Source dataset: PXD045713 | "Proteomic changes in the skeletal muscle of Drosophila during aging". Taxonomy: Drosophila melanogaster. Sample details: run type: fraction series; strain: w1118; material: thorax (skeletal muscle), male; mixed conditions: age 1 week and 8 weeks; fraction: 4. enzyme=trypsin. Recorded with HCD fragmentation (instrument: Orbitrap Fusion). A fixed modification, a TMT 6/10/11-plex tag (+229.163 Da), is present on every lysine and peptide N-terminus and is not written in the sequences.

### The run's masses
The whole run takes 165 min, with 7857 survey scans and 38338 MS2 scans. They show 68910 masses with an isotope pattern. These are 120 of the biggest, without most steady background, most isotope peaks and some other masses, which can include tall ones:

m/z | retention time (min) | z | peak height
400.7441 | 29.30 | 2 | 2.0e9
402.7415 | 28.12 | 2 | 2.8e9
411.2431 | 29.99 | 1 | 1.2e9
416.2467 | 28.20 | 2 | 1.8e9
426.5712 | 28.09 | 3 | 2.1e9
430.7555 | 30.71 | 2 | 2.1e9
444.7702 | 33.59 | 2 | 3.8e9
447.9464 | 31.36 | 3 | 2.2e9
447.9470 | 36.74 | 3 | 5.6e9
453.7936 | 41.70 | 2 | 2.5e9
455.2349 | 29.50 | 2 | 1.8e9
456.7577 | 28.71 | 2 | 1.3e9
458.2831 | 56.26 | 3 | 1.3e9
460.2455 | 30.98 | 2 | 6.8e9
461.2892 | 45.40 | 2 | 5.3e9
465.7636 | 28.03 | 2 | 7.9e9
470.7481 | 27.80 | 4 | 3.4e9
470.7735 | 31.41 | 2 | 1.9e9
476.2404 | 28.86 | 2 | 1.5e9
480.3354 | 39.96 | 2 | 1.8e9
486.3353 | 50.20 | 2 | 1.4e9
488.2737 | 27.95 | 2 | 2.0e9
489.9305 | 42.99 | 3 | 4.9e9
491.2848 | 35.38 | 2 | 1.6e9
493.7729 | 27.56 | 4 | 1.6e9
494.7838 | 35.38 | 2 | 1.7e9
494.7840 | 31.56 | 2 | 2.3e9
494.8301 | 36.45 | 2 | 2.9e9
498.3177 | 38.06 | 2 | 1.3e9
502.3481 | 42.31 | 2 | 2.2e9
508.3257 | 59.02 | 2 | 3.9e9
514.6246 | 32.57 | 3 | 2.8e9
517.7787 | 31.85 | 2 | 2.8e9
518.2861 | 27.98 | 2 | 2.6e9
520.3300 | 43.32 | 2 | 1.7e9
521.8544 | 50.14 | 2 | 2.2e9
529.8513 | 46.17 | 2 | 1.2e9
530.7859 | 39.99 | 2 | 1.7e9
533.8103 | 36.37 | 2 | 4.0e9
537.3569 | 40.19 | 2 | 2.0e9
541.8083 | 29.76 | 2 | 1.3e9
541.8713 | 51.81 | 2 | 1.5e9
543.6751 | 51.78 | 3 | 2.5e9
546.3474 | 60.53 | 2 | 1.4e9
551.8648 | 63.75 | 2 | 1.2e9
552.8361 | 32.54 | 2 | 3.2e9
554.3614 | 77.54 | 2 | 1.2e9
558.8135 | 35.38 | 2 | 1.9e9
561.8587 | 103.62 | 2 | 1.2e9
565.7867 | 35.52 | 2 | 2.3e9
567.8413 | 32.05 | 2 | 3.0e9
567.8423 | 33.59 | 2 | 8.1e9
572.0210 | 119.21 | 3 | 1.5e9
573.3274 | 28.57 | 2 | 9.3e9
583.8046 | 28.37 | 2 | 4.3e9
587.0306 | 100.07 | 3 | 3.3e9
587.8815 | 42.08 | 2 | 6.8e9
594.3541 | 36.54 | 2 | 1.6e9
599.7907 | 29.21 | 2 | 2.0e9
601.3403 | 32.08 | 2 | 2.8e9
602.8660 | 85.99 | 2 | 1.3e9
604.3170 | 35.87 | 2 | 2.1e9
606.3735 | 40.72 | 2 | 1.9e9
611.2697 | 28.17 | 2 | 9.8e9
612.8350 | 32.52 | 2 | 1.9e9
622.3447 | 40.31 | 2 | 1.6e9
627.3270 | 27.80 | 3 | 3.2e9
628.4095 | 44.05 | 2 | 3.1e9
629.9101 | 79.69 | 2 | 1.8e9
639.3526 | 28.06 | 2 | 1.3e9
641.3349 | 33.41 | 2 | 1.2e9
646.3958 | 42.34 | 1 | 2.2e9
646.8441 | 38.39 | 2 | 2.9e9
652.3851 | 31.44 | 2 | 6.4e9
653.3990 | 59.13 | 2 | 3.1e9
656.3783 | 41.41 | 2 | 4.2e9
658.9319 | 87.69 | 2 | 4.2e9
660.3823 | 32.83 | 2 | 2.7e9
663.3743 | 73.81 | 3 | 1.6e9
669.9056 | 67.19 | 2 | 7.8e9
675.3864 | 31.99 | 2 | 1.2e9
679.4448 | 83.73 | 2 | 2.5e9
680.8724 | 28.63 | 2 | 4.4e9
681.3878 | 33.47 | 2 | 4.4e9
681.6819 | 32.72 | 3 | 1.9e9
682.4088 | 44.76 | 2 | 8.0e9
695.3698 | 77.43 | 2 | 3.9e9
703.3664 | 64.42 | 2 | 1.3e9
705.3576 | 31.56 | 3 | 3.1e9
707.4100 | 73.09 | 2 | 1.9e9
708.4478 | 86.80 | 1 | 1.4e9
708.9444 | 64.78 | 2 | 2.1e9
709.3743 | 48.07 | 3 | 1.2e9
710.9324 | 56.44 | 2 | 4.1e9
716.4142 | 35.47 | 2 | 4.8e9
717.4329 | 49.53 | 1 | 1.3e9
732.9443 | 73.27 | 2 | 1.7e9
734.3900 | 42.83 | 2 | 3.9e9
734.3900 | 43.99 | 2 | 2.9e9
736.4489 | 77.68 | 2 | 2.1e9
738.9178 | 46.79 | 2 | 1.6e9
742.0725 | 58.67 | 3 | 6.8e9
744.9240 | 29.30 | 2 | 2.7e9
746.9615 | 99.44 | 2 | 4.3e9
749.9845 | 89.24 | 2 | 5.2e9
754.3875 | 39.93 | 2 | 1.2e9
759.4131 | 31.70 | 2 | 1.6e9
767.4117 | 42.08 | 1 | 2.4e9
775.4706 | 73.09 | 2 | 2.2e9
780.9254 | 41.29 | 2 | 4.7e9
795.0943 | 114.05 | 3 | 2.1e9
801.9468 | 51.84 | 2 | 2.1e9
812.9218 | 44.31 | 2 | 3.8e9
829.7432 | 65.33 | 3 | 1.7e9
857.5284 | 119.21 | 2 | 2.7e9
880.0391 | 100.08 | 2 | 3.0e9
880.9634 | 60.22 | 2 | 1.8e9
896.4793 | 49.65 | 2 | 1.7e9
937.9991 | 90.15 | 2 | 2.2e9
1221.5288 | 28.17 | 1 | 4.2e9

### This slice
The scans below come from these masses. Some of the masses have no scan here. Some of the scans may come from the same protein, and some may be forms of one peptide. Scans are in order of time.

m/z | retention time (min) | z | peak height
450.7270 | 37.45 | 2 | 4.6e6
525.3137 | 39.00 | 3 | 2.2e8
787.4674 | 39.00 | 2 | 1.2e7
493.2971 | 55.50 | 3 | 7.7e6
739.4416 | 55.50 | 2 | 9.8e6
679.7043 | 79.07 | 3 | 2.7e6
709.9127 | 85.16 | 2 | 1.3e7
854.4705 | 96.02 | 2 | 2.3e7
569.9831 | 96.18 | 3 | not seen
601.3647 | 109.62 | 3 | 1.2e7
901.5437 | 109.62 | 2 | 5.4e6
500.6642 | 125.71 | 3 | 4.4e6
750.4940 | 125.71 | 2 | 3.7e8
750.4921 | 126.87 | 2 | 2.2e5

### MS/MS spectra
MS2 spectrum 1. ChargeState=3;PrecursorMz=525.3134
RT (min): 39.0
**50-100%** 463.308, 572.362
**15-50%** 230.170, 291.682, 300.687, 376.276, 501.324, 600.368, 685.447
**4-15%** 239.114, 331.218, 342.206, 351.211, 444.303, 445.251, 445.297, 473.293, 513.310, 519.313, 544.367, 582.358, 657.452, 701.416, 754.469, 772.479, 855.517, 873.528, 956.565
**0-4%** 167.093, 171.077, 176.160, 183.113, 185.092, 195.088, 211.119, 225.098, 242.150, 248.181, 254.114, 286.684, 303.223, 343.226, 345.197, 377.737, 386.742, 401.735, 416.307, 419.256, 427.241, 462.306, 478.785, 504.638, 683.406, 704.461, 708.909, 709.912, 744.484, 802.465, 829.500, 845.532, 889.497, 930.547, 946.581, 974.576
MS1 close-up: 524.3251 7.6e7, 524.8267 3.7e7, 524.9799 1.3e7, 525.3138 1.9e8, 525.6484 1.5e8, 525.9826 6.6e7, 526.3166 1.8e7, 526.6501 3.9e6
Peptide call: TLGALSTTHSK
Probability correct: 99%
Competing matches: none in contention
Protein: (S)-3-amino-2-methylpropionate transaminase (Gabat, Q8MYV0)
Identified fragments:
376.276  y(1)
463.308  y(2)
600.368  y(3)
300.687  y(3)^2
701.416  y(4)
351.211  y(4)^2
802.465  y(5)
401.735  y(5)^2
889.497  y(6)
445.251  y(6)^2
331.218  b(1)
444.303  b(2)
501.324  b(3)
572.362  b(4)
685.447  b(5)
772.479  b(6)
873.528  b(7)
974.576  b(8)
445.297  y(2)-H2O
582.358  y(3)-H2O
291.682  y(3)-H2O^2
683.406  y(4)-H2O
342.206  y(4)-H2O^2
754.469  b(6)-H2O
855.517  b(7)-H2O
956.565  b(8)-H2O
303.223  a(1)
416.307  a(2)
544.367  a(4)
657.452  a(5)
744.484  a(6)
845.532  a(7)
946.581  a(8)
519.313  prec-H2O^3
211.119  int. TH-CO
225.098  int. HS
239.114  int. TH
242.150  int. LGA
230.170  cleaved tag

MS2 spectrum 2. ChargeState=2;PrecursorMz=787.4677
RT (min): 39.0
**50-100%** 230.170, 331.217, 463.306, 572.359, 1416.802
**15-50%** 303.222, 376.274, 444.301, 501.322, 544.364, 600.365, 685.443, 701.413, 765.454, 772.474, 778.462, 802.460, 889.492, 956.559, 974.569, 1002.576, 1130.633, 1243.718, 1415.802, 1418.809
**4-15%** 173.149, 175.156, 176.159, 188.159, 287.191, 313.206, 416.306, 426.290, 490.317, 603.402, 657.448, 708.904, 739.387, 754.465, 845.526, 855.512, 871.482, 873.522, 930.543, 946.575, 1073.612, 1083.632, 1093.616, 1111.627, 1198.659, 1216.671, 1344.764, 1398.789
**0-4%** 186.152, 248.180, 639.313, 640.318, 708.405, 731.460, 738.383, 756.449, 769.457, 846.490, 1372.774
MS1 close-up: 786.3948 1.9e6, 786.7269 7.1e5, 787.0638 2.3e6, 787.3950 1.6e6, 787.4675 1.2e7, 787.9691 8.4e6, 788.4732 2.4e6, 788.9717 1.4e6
The same neutral mass as scan 1, in a different charge state and at about the same time. Shared peaks include that scan's b(7), b(8), y(1), y(2), y(3), y(4), y(5) and y(6).
Peptide call: TLGALSTTHSK
Probability correct: 99%
Competing matches: none in contention
Protein: (S)-3-amino-2-methylpropionate transaminase (Gabat, Q8MYV0)
Identified fragments:
376.274  y(1)
463.306  y(2)
600.365  y(3)
701.413  y(4)
802.460  y(5)
889.492  y(6)
1002.576  y(7)
1073.612  y(8)
1130.633  y(9)
1243.718  y(10)
331.217  b(1)
444.301  b(2)
501.322  b(3)
572.359  b(4)
685.443  b(5)
772.474  b(6)
873.522  b(7)
974.569  b(8)
1111.627  b(9)
1198.659  b(10)
871.482  y(6)-H2O
426.290  b(2)-H2O
754.465  b(6)-H2O
855.512  b(7)-H2O
956.559  b(8)-H2O
1093.616  b(9)-H2O
303.222  a(1)
416.306  a(2)
544.364  a(4)
657.448  a(5)
845.526  a(7)
946.575  a(8)
1083.632  a(9)
778.462  prec-H2O^2
230.170  cleaved tag

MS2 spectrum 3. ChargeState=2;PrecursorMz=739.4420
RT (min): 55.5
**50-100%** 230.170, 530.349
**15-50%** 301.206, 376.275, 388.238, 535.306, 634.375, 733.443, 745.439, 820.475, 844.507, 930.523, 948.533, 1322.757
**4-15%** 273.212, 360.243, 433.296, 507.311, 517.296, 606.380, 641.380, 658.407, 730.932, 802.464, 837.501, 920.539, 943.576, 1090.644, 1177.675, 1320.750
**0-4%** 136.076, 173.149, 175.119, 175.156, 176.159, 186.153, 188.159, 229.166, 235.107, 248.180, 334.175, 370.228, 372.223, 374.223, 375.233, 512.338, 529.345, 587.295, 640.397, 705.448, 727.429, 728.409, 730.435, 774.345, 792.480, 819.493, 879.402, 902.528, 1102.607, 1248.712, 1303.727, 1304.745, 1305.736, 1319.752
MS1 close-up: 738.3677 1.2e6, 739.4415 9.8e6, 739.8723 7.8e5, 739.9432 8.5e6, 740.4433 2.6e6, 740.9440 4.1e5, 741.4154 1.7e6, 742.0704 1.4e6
Peptide call: ASFVVSQPGK
Probability correct: 99%
Competing matches: none in contention
Protein: Hemolectin (Hml, Q9U5D0)
Identified fragments:
376.275  y(1)
433.296  y(2)
530.349  y(3)
658.407  y(4)
745.439  y(5)
844.507  y(6)
943.576  y(7)
1090.644  y(8)
1177.675  y(9)
301.206  b(1)
388.238  b(2)
535.306  b(3)
634.375  b(4)
733.443  b(5)
820.475  b(6)
948.533  b(7)
1102.607  b(9)
512.338  y(3)-H2O
640.397  y(4)-H2O
641.380  y(4)-NH3
727.429  y(5)-H2O
728.409  y(5)-NH3
370.228  b(2)-H2O
517.296  b(3)-H2O
802.464  b(6)-H2O
930.523  b(7)-H2O
273.212  a(1)
360.243  a(2)
507.311  a(3)
606.380  a(4)
705.448  a(5)
792.480  a(6)
920.539  a(7)
730.435  prec-H2O^2
730.932  prec-NH3^2
235.107  int. SF
334.175  int. SFV
230.170  cleaved tag

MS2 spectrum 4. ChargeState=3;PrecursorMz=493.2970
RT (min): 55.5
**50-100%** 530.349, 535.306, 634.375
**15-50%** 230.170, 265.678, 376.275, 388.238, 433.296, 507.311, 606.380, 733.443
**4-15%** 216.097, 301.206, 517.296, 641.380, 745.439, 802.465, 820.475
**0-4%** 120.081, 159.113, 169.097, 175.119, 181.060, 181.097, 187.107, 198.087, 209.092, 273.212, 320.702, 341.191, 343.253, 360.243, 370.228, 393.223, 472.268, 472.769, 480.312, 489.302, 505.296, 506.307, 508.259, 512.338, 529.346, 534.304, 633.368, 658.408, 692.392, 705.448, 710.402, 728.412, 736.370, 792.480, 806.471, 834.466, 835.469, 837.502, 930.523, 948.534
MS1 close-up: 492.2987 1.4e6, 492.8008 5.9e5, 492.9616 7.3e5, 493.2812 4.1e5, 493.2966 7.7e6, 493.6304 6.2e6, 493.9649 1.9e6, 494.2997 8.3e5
Same neutral mass as scan 3, at another charge and at about the same time. The peaks in common include scan 3's b(5), b(6), b(7), y(1), y(2), y(3), y(4) and y(5).
Peptide call: ASFVVSQPGK
Probability correct: 99%
Competing matches: none in contention
Protein: Hemolectin (Hml, Q9U5D0)
Identified fragments:
376.275  y(1)
433.296  y(2)
530.349  y(3)
265.678  y(3)^2
658.408  y(4)
745.439  y(5)
301.206  b(1)
388.238  b(2)
535.306  b(3)
634.375  b(4)
733.443  b(5)
820.475  b(6)
948.534  b(7)
512.338  y(3)-H2O
641.380  y(4)-NH3
728.412  y(5)-NH3
370.228  b(2)-H2O
517.296  b(3)-H2O
802.465  b(6)-H2O
930.523  b(7)-H2O
273.212  a(1)
360.243  a(2)
507.311  a(3)
606.380  a(4)
705.448  a(5)
792.480  a(6)
159.113  int. VS-CO
169.097  int. VS-H2O
187.107  int. VS
198.087  int. SQ-H2O
216.097  int. SQ
120.081  imm(F)
230.170  cleaved tag

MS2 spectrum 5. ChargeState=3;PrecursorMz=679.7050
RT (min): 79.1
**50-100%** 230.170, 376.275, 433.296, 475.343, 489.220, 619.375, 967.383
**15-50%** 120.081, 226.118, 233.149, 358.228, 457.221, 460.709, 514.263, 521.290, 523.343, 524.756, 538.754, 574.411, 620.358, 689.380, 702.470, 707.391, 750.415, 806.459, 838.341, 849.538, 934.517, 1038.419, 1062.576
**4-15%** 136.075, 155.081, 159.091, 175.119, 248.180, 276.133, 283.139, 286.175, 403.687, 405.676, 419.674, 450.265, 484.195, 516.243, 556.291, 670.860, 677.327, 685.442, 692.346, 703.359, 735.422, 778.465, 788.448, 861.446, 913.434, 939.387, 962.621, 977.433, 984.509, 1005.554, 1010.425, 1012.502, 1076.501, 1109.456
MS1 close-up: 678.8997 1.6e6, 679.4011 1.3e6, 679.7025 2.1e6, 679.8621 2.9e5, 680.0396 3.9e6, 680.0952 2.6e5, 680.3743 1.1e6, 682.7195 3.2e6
Peptide call: QYVSVQAGPQMWGK
Probability correct: 99%
Competing matches: none in contention
Protein: Hemolectin (Hml, Q9U5D0)
Identified fragments:
376.275  y(1)
433.296  y(2)
619.375  y(3)
750.415  y(4)
358.228  b(1)
521.290  b(2)
620.358  b(3)
707.391  b(4)
806.459  b(5)
934.517  b(6)
1005.554  b(7)
1062.576  b(8)
861.446  y(5)-NH3
689.380  b(4)-H2O
788.448  b(5)-H2O
778.465  a(5)
226.118  int. AGP
283.139  int. GPQ
286.175  int. VSV
136.075  imm(Y)
159.091  imm(W)
230.170  cleaved tag
Likely co-fragmented peptide: M[Oxidation]HYENGVLFQVVK, 3+, precursor 680.04. Ions: y(2) 475.343, b(2) 514.263, y(3) 574.411, b(3) 677.327, y(4) 702.470, y(5) 849.538, y(6) 962.621, b(6) 977.433, b(7) 1076.501

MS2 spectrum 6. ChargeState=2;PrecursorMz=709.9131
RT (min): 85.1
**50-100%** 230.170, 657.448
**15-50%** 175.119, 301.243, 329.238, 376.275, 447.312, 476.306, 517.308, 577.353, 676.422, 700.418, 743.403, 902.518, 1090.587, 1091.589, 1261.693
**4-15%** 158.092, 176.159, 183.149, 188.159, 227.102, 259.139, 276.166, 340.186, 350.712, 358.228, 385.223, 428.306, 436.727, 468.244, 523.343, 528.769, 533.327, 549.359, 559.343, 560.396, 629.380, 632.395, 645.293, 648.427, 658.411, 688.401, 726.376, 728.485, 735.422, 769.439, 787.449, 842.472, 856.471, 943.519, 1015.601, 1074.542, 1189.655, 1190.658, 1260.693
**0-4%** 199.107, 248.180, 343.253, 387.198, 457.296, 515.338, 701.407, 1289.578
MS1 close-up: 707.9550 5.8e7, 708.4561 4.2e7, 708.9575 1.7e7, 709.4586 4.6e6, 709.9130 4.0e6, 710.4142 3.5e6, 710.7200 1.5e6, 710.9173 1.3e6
Peptide call: VFTVPELQTR
Probability correct: 99%
Competing matches: none in contention
Protein: Trafficking protein particle complex subunit 5 (Trs31, Q7K2Q8)
Identified fragments:
175.119  y(1)
276.166  y(2)
517.308  y(4)
743.403  y(6)
842.472  y(7)
943.519  y(8)
1090.587  y(9)
329.238  b(1)
476.306  b(2)
577.353  b(3)
676.422  b(4)
902.518  b(6)
1015.601  b(7)
158.092  y(1)-NH3
259.139  y(2)-NH3
387.198  y(3)-NH3
726.376  y(6)-NH3
559.343  b(3)-H2O
658.411  b(4)-H2O
301.243  a(1)
549.359  a(3)
648.427  a(4)
199.107  int. PE-CO
227.102  int. PE
340.186  int. PEL
468.244  int. PELQ
230.170  cleaved tag
1091.589  y(9) iso1

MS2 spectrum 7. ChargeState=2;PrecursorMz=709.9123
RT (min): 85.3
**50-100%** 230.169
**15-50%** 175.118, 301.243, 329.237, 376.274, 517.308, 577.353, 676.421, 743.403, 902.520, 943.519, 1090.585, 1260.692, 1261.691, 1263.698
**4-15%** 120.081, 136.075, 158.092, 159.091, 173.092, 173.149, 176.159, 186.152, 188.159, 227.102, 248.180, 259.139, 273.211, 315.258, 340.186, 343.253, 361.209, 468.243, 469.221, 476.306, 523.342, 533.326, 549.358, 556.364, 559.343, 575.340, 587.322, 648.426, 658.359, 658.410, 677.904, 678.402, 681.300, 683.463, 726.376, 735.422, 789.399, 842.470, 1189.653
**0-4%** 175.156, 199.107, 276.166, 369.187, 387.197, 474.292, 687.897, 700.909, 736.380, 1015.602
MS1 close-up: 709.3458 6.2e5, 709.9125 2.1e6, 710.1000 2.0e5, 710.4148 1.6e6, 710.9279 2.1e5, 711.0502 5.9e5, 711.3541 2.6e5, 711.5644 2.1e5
The same precursor as scan 6 and at about the same time. Shared peaks include that scan's b(7), y(1), y(2), y(4), y(6), y(7), y(8) and y(9).
Peptide call: VFTVPELQTR
Probability correct: 99%
Competing matches: none in contention
Protein: Trafficking protein particle complex subunit 5 (Trs31, Q7K2Q8)
Identified fragments:
175.118  y(1)
276.166  y(2)
517.308  y(4)
743.403  y(6)
842.470  y(7)
943.519  y(8)
1090.585  y(9)
329.237  b(1)
476.306  b(2)
577.353  b(3)
676.421  b(4)
902.520  b(6)
1015.602  b(7)
158.092  y(1)-NH3
259.139  y(2)-NH3
387.197  y(3)-NH3
726.376  y(6)-NH3
559.343  b(3)-H2O
658.410  b(4)-H2O
301.243  a(1)
549.358  a(3)
648.426  a(4)
700.909  prec-H2O^2
199.107  int. PE-CO
227.102  int. PE
340.186  int. PEL
468.243  int. PELQ
120.081  imm(F)
230.169  cleaved tag

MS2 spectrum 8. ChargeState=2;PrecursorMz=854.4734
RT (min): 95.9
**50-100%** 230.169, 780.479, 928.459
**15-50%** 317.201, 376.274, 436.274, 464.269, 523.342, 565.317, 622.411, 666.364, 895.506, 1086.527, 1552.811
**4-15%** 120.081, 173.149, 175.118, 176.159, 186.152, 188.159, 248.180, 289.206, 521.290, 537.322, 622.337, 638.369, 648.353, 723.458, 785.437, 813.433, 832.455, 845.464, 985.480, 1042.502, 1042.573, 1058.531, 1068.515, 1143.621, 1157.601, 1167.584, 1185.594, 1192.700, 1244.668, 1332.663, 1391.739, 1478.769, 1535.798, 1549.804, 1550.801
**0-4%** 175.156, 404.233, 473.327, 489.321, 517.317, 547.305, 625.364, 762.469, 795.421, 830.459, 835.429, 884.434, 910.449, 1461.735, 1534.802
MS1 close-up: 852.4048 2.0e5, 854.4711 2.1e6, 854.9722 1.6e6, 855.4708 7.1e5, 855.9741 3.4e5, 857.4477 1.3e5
Peptide call: SFTTFDGTVFK
Probability correct: 99%
Competing matches: none in contention
Protein: Hemolectin (Hml, Q9U5D0)
Identified fragments:
376.274  y(1)
523.342  y(2)
622.411  y(3)
723.458  y(4)
780.479  y(5)
895.506  y(6)
1042.573  y(7)
1143.621  y(8)
1244.668  y(9)
1391.739  y(10)
317.201  b(1)
464.269  b(2)
565.317  b(3)
666.364  b(4)
813.433  b(5)
928.459  b(6)
985.480  b(7)
1086.527  b(8)
1185.594  b(9)
1332.663  b(10)
762.469  y(5)-H2O
547.305  b(3)-H2O
648.353  b(4)-H2O
795.421  b(5)-H2O
910.449  b(6)-H2O
1068.515  b(8)-H2O
1167.584  b(9)-H2O
289.206  a(1)
436.274  a(2)
537.322  a(3)
638.369  a(4)
785.437  a(5)
1058.531  a(8)
1157.601  a(9)
845.464  prec-H2O^2
120.081  imm(F)
230.169  cleaved tag

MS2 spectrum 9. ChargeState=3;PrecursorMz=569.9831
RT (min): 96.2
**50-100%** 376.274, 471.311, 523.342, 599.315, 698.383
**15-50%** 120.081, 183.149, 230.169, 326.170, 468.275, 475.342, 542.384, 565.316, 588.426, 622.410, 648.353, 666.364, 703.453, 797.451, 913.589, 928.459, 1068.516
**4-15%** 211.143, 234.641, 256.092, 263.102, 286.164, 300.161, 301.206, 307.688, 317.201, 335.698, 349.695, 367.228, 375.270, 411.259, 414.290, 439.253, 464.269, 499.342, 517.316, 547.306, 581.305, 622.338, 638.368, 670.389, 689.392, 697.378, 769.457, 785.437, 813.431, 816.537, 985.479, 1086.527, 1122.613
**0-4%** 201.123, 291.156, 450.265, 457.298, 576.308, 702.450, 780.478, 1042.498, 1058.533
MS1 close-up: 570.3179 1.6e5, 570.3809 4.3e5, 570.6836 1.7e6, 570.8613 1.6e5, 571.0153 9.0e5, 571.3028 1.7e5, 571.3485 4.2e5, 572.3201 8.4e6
The same neutral mass as scan 8, in a different charge state and at about the same time. The peaks in common include scan 8's b(5), b(6), b(7), b(8), y(1), y(2), y(3) and y(5).
Peptide call: SFTTFDGTVFK
Probability correct: 99%
Competing matches: none in contention
Protein: Hemolectin (Hml, Q9U5D0)
Identified fragments:
376.274  y(1)
523.342  y(2)
622.410  y(3)
780.478  y(5)
317.201  b(1)
464.269  b(2)
565.316  b(3)
666.364  b(4)
813.431  b(5)
928.459  b(6)
985.479  b(7)
1086.527  b(8)
439.253  y(6)-H2O^2
547.306  b(3)-H2O
648.353  b(4)-H2O
1068.516  b(8)-H2O
638.368  a(4)
785.437  a(5)
1058.533  a(8)
120.081  imm(F)
230.169  cleaved tag

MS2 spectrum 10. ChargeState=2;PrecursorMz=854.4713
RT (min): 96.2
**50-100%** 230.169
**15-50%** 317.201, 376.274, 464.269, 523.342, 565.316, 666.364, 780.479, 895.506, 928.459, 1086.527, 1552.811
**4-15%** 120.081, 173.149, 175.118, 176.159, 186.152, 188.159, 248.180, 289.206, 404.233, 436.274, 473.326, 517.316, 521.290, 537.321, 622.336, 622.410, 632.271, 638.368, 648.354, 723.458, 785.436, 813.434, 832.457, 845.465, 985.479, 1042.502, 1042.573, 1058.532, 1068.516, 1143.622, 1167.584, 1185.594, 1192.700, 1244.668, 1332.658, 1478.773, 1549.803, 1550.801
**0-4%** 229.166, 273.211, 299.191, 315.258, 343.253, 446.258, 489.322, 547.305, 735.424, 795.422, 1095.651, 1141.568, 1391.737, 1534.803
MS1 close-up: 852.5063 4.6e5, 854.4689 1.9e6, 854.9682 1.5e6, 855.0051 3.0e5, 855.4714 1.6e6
Same neutral mass as scan 9, at another charge and at about the same time. Shared peaks include scan 9's b(5), b(6), b(7), b(8), y(1), y(2), y(3) and y(5).
Peptide call: SFTTFDGTVFK
Probability correct: 99%
Competing matches: none in contention
Protein: Hemolectin (Hml, Q9U5D0)
Identified fragments:
376.274  y(1)
523.342  y(2)
622.410  y(3)
723.458  y(4)
780.479  y(5)
895.506  y(6)
1042.573  y(7)
1143.622  y(8)
1244.668  y(9)
1391.737  y(10)
317.201  b(1)
464.269  b(2)
565.316  b(3)
666.364  b(4)
813.434  b(5)
928.459  b(6)
985.479  b(7)
1086.527  b(8)
1185.594  b(9)
1332.658  b(10)
446.258  b(2)-H2O
547.305  b(3)-H2O
648.354  b(4)-H2O
795.422  b(5)-H2O
1068.516  b(8)-H2O
1167.584  b(9)-H2O
289.206  a(1)
436.274  a(2)
537.321  a(3)
638.368  a(4)
785.436  a(5)
1058.532  a(8)
845.465  prec-H2O^2
120.081  imm(F)
230.169  cleaved tag

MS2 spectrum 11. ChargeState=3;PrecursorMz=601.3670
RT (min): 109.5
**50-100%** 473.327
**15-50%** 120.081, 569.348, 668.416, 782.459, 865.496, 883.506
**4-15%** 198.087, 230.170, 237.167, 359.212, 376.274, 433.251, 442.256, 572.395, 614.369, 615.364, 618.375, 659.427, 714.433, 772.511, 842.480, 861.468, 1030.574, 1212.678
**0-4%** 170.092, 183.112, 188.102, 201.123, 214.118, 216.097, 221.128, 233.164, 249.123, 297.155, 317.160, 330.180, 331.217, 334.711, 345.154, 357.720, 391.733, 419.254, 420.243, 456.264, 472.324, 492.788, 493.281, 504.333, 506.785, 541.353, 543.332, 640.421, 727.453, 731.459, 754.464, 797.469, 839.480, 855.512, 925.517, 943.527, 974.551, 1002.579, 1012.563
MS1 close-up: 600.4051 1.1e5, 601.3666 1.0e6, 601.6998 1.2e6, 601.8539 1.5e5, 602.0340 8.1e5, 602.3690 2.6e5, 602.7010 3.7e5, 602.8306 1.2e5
Peptide call: EPLVNTFISVPK
Probability correct: 99%
Competing matches: none in contention
Protein: Trafficking protein particle complex subunit 5 (Trs31, Q7K2Q8)
Identified fragments:
376.274  y(1)
473.327  y(2)
237.167  y(2)^2
572.395  y(3)
659.427  y(4)
772.511  y(5)
359.212  b(1)
456.264  b(2)
569.348  b(3)
668.416  b(4)
782.459  b(5)
883.506  b(6)
1030.574  b(7)
865.496  b(6)-H2O
1012.563  b(7)-H2O
1212.678  b(9)-H2O
331.217  a(1)
541.353  a(3)
640.421  a(4)
754.464  a(5)
855.512  a(6)
1002.579  a(7)
183.112  int. IS-H2O
188.102  int. NT-CO
198.087  int. NT-H2O
201.123  int. IS
214.118  int. VN
216.097  int. NT
221.128  int. TF-CO
249.123  int. TF
120.081  imm(F)
230.170  cleaved tag

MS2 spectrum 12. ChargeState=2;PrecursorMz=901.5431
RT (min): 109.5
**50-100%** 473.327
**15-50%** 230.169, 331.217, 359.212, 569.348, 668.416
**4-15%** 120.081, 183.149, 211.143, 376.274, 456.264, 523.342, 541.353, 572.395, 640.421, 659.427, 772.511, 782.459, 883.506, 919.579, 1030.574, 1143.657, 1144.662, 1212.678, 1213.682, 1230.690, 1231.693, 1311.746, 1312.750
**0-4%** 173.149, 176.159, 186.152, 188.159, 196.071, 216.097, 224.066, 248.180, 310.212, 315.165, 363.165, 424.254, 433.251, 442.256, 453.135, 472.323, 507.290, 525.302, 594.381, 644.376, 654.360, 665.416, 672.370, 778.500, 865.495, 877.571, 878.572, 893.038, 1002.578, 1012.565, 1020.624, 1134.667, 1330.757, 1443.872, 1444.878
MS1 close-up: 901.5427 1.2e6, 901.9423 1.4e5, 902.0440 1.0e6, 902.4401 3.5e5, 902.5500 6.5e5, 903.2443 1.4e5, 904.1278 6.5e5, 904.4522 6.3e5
The same neutral mass as scan 11, at another charge and at about the same time. The peaks in common include scan 11's b(5), b(6), b(7), y(1), y(2), y(3), y(4) and y(5).
Peptide call: EPLVNTFISVPK
Probability correct: 99%
Competing matches: none in contention
Protein: Trafficking protein particle complex subunit 5 (Trs31, Q7K2Q8)
Identified fragments:
376.274  y(1)
473.327  y(2)
572.395  y(3)
659.427  y(4)
772.511  y(5)
919.579  y(6)
1020.624  y(7)
1134.667  y(8)
1443.872  y(11)
359.212  b(1)
456.264  b(2)
569.348  b(3)
668.416  b(4)
782.459  b(5)
883.506  b(6)
1030.574  b(7)
1143.657  b(8)
1230.690  b(9)
865.495  b(6)-H2O
1012.565  b(7)-H2O
1212.678  b(9)-H2O
1311.746  b(10)-H2O
331.217  a(1)
541.353  a(3)
640.421  a(4)
1002.578  a(7)
183.149  int. PL-CO
211.143  int. PL
216.097  int. NT
310.212  int. PLV
315.165  int. VNT
363.165  int. NTF
424.254  int. PLVN
525.302  int. PLVNT
672.370  int. PLVNTF
120.081  imm(F)
230.169  cleaved tag
1144.662  b(8) iso1
1213.682  b(9)-H2O iso1
1231.693  b(9) iso1
1312.750  b(10)-H2O iso1
1444.878  y(11) iso1

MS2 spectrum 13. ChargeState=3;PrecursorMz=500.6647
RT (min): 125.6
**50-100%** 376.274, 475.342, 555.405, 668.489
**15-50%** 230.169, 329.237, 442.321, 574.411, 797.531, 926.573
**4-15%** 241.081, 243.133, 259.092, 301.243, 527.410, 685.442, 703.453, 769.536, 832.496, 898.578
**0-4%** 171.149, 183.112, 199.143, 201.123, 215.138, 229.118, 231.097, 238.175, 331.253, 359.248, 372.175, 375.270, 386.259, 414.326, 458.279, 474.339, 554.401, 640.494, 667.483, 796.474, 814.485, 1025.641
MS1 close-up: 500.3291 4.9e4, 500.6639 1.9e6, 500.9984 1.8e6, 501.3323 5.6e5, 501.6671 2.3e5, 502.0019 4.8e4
Peptide call: VLLLEEVVK
Probability correct: 99%
Competing matches: none in contention
Protein: (S)-3-amino-2-methylpropionate transaminase (Gabat, Q8MYV0)
Identified fragments:
376.274  y(1)
475.342  y(2)
238.175  y(2)^2
574.411  y(3)
703.453  y(4)
832.496  y(5)
329.237  b(1)
442.321  b(2)
555.405  b(3)
668.489  b(4)
797.531  b(5)
926.573  b(6)
1025.641  b(7)
359.248  y(1)-NH3
685.442  y(4)-H2O
814.485  y(5)-H2O
301.243  a(1)
414.326  a(2)
527.410  a(3)
640.494  a(4)
769.536  a(5)
898.578  a(6)
171.149  int. VV-CO
199.143  int. VV
201.123  int. EV-CO
215.138  int. LE-CO
229.118  int. EV
231.097  int. EE-CO
241.081  int. EE-H2O
243.133  int. LE
259.092  int. EE
372.175  int. LEE
230.169  cleaved tag

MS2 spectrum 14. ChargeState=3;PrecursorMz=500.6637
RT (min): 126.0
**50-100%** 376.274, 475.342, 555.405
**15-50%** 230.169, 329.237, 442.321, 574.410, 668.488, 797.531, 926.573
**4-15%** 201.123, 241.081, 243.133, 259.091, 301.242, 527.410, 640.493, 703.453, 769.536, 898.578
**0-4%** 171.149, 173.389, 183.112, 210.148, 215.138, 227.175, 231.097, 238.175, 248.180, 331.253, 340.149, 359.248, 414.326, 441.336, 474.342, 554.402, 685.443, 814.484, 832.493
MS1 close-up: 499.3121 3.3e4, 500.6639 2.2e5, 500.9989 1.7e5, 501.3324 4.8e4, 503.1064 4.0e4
The same precursor as scan 13 and at about the same time. Shared peaks include that scan's b(5), b(6), y(1), y(2), y(2)^2, y(3), y(4) and y(5).
Peptide call: VLLLEEVVK
Probability correct: 99%
Competing matches: none in contention
Protein: (S)-3-amino-2-methylpropionate transaminase (Gabat, Q8MYV0)
Identified fragments:
376.274  y(1)
475.342  y(2)
238.175  y(2)^2
574.410  y(3)
703.453  y(4)
832.493  y(5)
329.237  b(1)
442.321  b(2)
555.405  b(3)
668.488  b(4)
797.531  b(5)
926.573  b(6)
359.248  y(1)-NH3
685.443  y(4)-H2O
814.484  y(5)-H2O
301.242  a(1)
414.326  a(2)
527.410  a(3)
640.493  a(4)
769.536  a(5)
898.578  a(6)
215.138  int. LE-CO
227.175  int. LL
231.097  int. EE-CO
241.081  int. EE-H2O
243.133  int. LE
259.091  int. EE
230.169  cleaved tag

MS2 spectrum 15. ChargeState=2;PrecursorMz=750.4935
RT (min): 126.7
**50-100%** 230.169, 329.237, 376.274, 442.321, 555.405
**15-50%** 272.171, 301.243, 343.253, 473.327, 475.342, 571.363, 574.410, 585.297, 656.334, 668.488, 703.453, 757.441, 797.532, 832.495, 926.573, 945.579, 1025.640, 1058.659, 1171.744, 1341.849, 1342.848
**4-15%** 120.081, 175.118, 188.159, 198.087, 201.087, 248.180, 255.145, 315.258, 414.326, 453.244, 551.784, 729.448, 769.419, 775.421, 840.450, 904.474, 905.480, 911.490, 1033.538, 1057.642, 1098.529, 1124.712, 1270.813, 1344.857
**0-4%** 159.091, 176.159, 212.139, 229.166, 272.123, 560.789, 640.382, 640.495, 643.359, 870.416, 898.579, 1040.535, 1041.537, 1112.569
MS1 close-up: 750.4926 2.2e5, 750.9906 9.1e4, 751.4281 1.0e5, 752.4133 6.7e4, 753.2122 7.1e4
The same neutral mass as scan 13, at another charge. Recurring here: that scan's b(5), b(6), b(7), y(1), y(2), y(3), y(4) and y(5).
Peptide call: VLLLEEVVK
Probability correct: 99%
Competing matches: none in contention
Protein: (S)-3-amino-2-methylpropionate transaminase (Gabat, Q8MYV0)
Identified fragments:
376.274  y(1)
475.342  y(2)
574.410  y(3)
703.453  y(4)
832.495  y(5)
945.579  y(6)
1058.659  y(7)
1171.744  y(8)
329.237  b(1)
442.321  b(2)
555.405  b(3)
668.488  b(4)
797.532  b(5)
926.573  b(6)
1025.640  b(7)
1124.712  b(8)
301.243  a(1)
414.326  a(2)
640.495  a(4)
898.579  a(6)
230.169  cleaved tag

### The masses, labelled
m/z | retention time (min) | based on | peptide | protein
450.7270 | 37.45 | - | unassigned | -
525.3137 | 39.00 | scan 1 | TLGALSTTHSK | Gabat
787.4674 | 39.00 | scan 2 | TLGALSTTHSK | Gabat
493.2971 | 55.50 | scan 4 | ASFVVSQPGK | Hml
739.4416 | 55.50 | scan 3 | ASFVVSQPGK | Hml
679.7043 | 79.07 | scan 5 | QYVSVQAGPQMWGK | Hml
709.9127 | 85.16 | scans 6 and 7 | VFTVPELQTR | Trs31
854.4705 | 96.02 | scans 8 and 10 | SFTTFDGTVFK | Hml
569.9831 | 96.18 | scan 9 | SFTTFDGTVFK | Hml
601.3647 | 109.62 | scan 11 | EPLVNTFISVPK | Trs31
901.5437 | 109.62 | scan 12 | EPLVNTFISVPK | Trs31
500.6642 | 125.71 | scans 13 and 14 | VLLLEEVVK | Gabat
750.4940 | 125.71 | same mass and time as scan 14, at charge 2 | VLLLEEVVK | Gabat
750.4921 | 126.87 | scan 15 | VLLLEEVVK | Gabat

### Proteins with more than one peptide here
- Scans 1, 2, 13, 14 and 15: 2 peptides of (S)-3-amino-2-methylpropionate transaminase (Gabat, Q8MYV0). These scans cover residues 209-219 and 376-384 of its 486 residues.
- Scans 3, 4, 5, 8, 9 and 10: 3 peptides of Hemolectin (Hml, Q9U5D0). These scans cover residues 601-614, 2709-2719 and 2795-2804 of its 3843 residues.
- Scans 6, 7, 11 and 12: 2 peptides of Trafficking protein particle complex subunit 5 (Trs31, Q7K2Q8). These scans cover residues 50-59 and 127-138 of its 194 residues.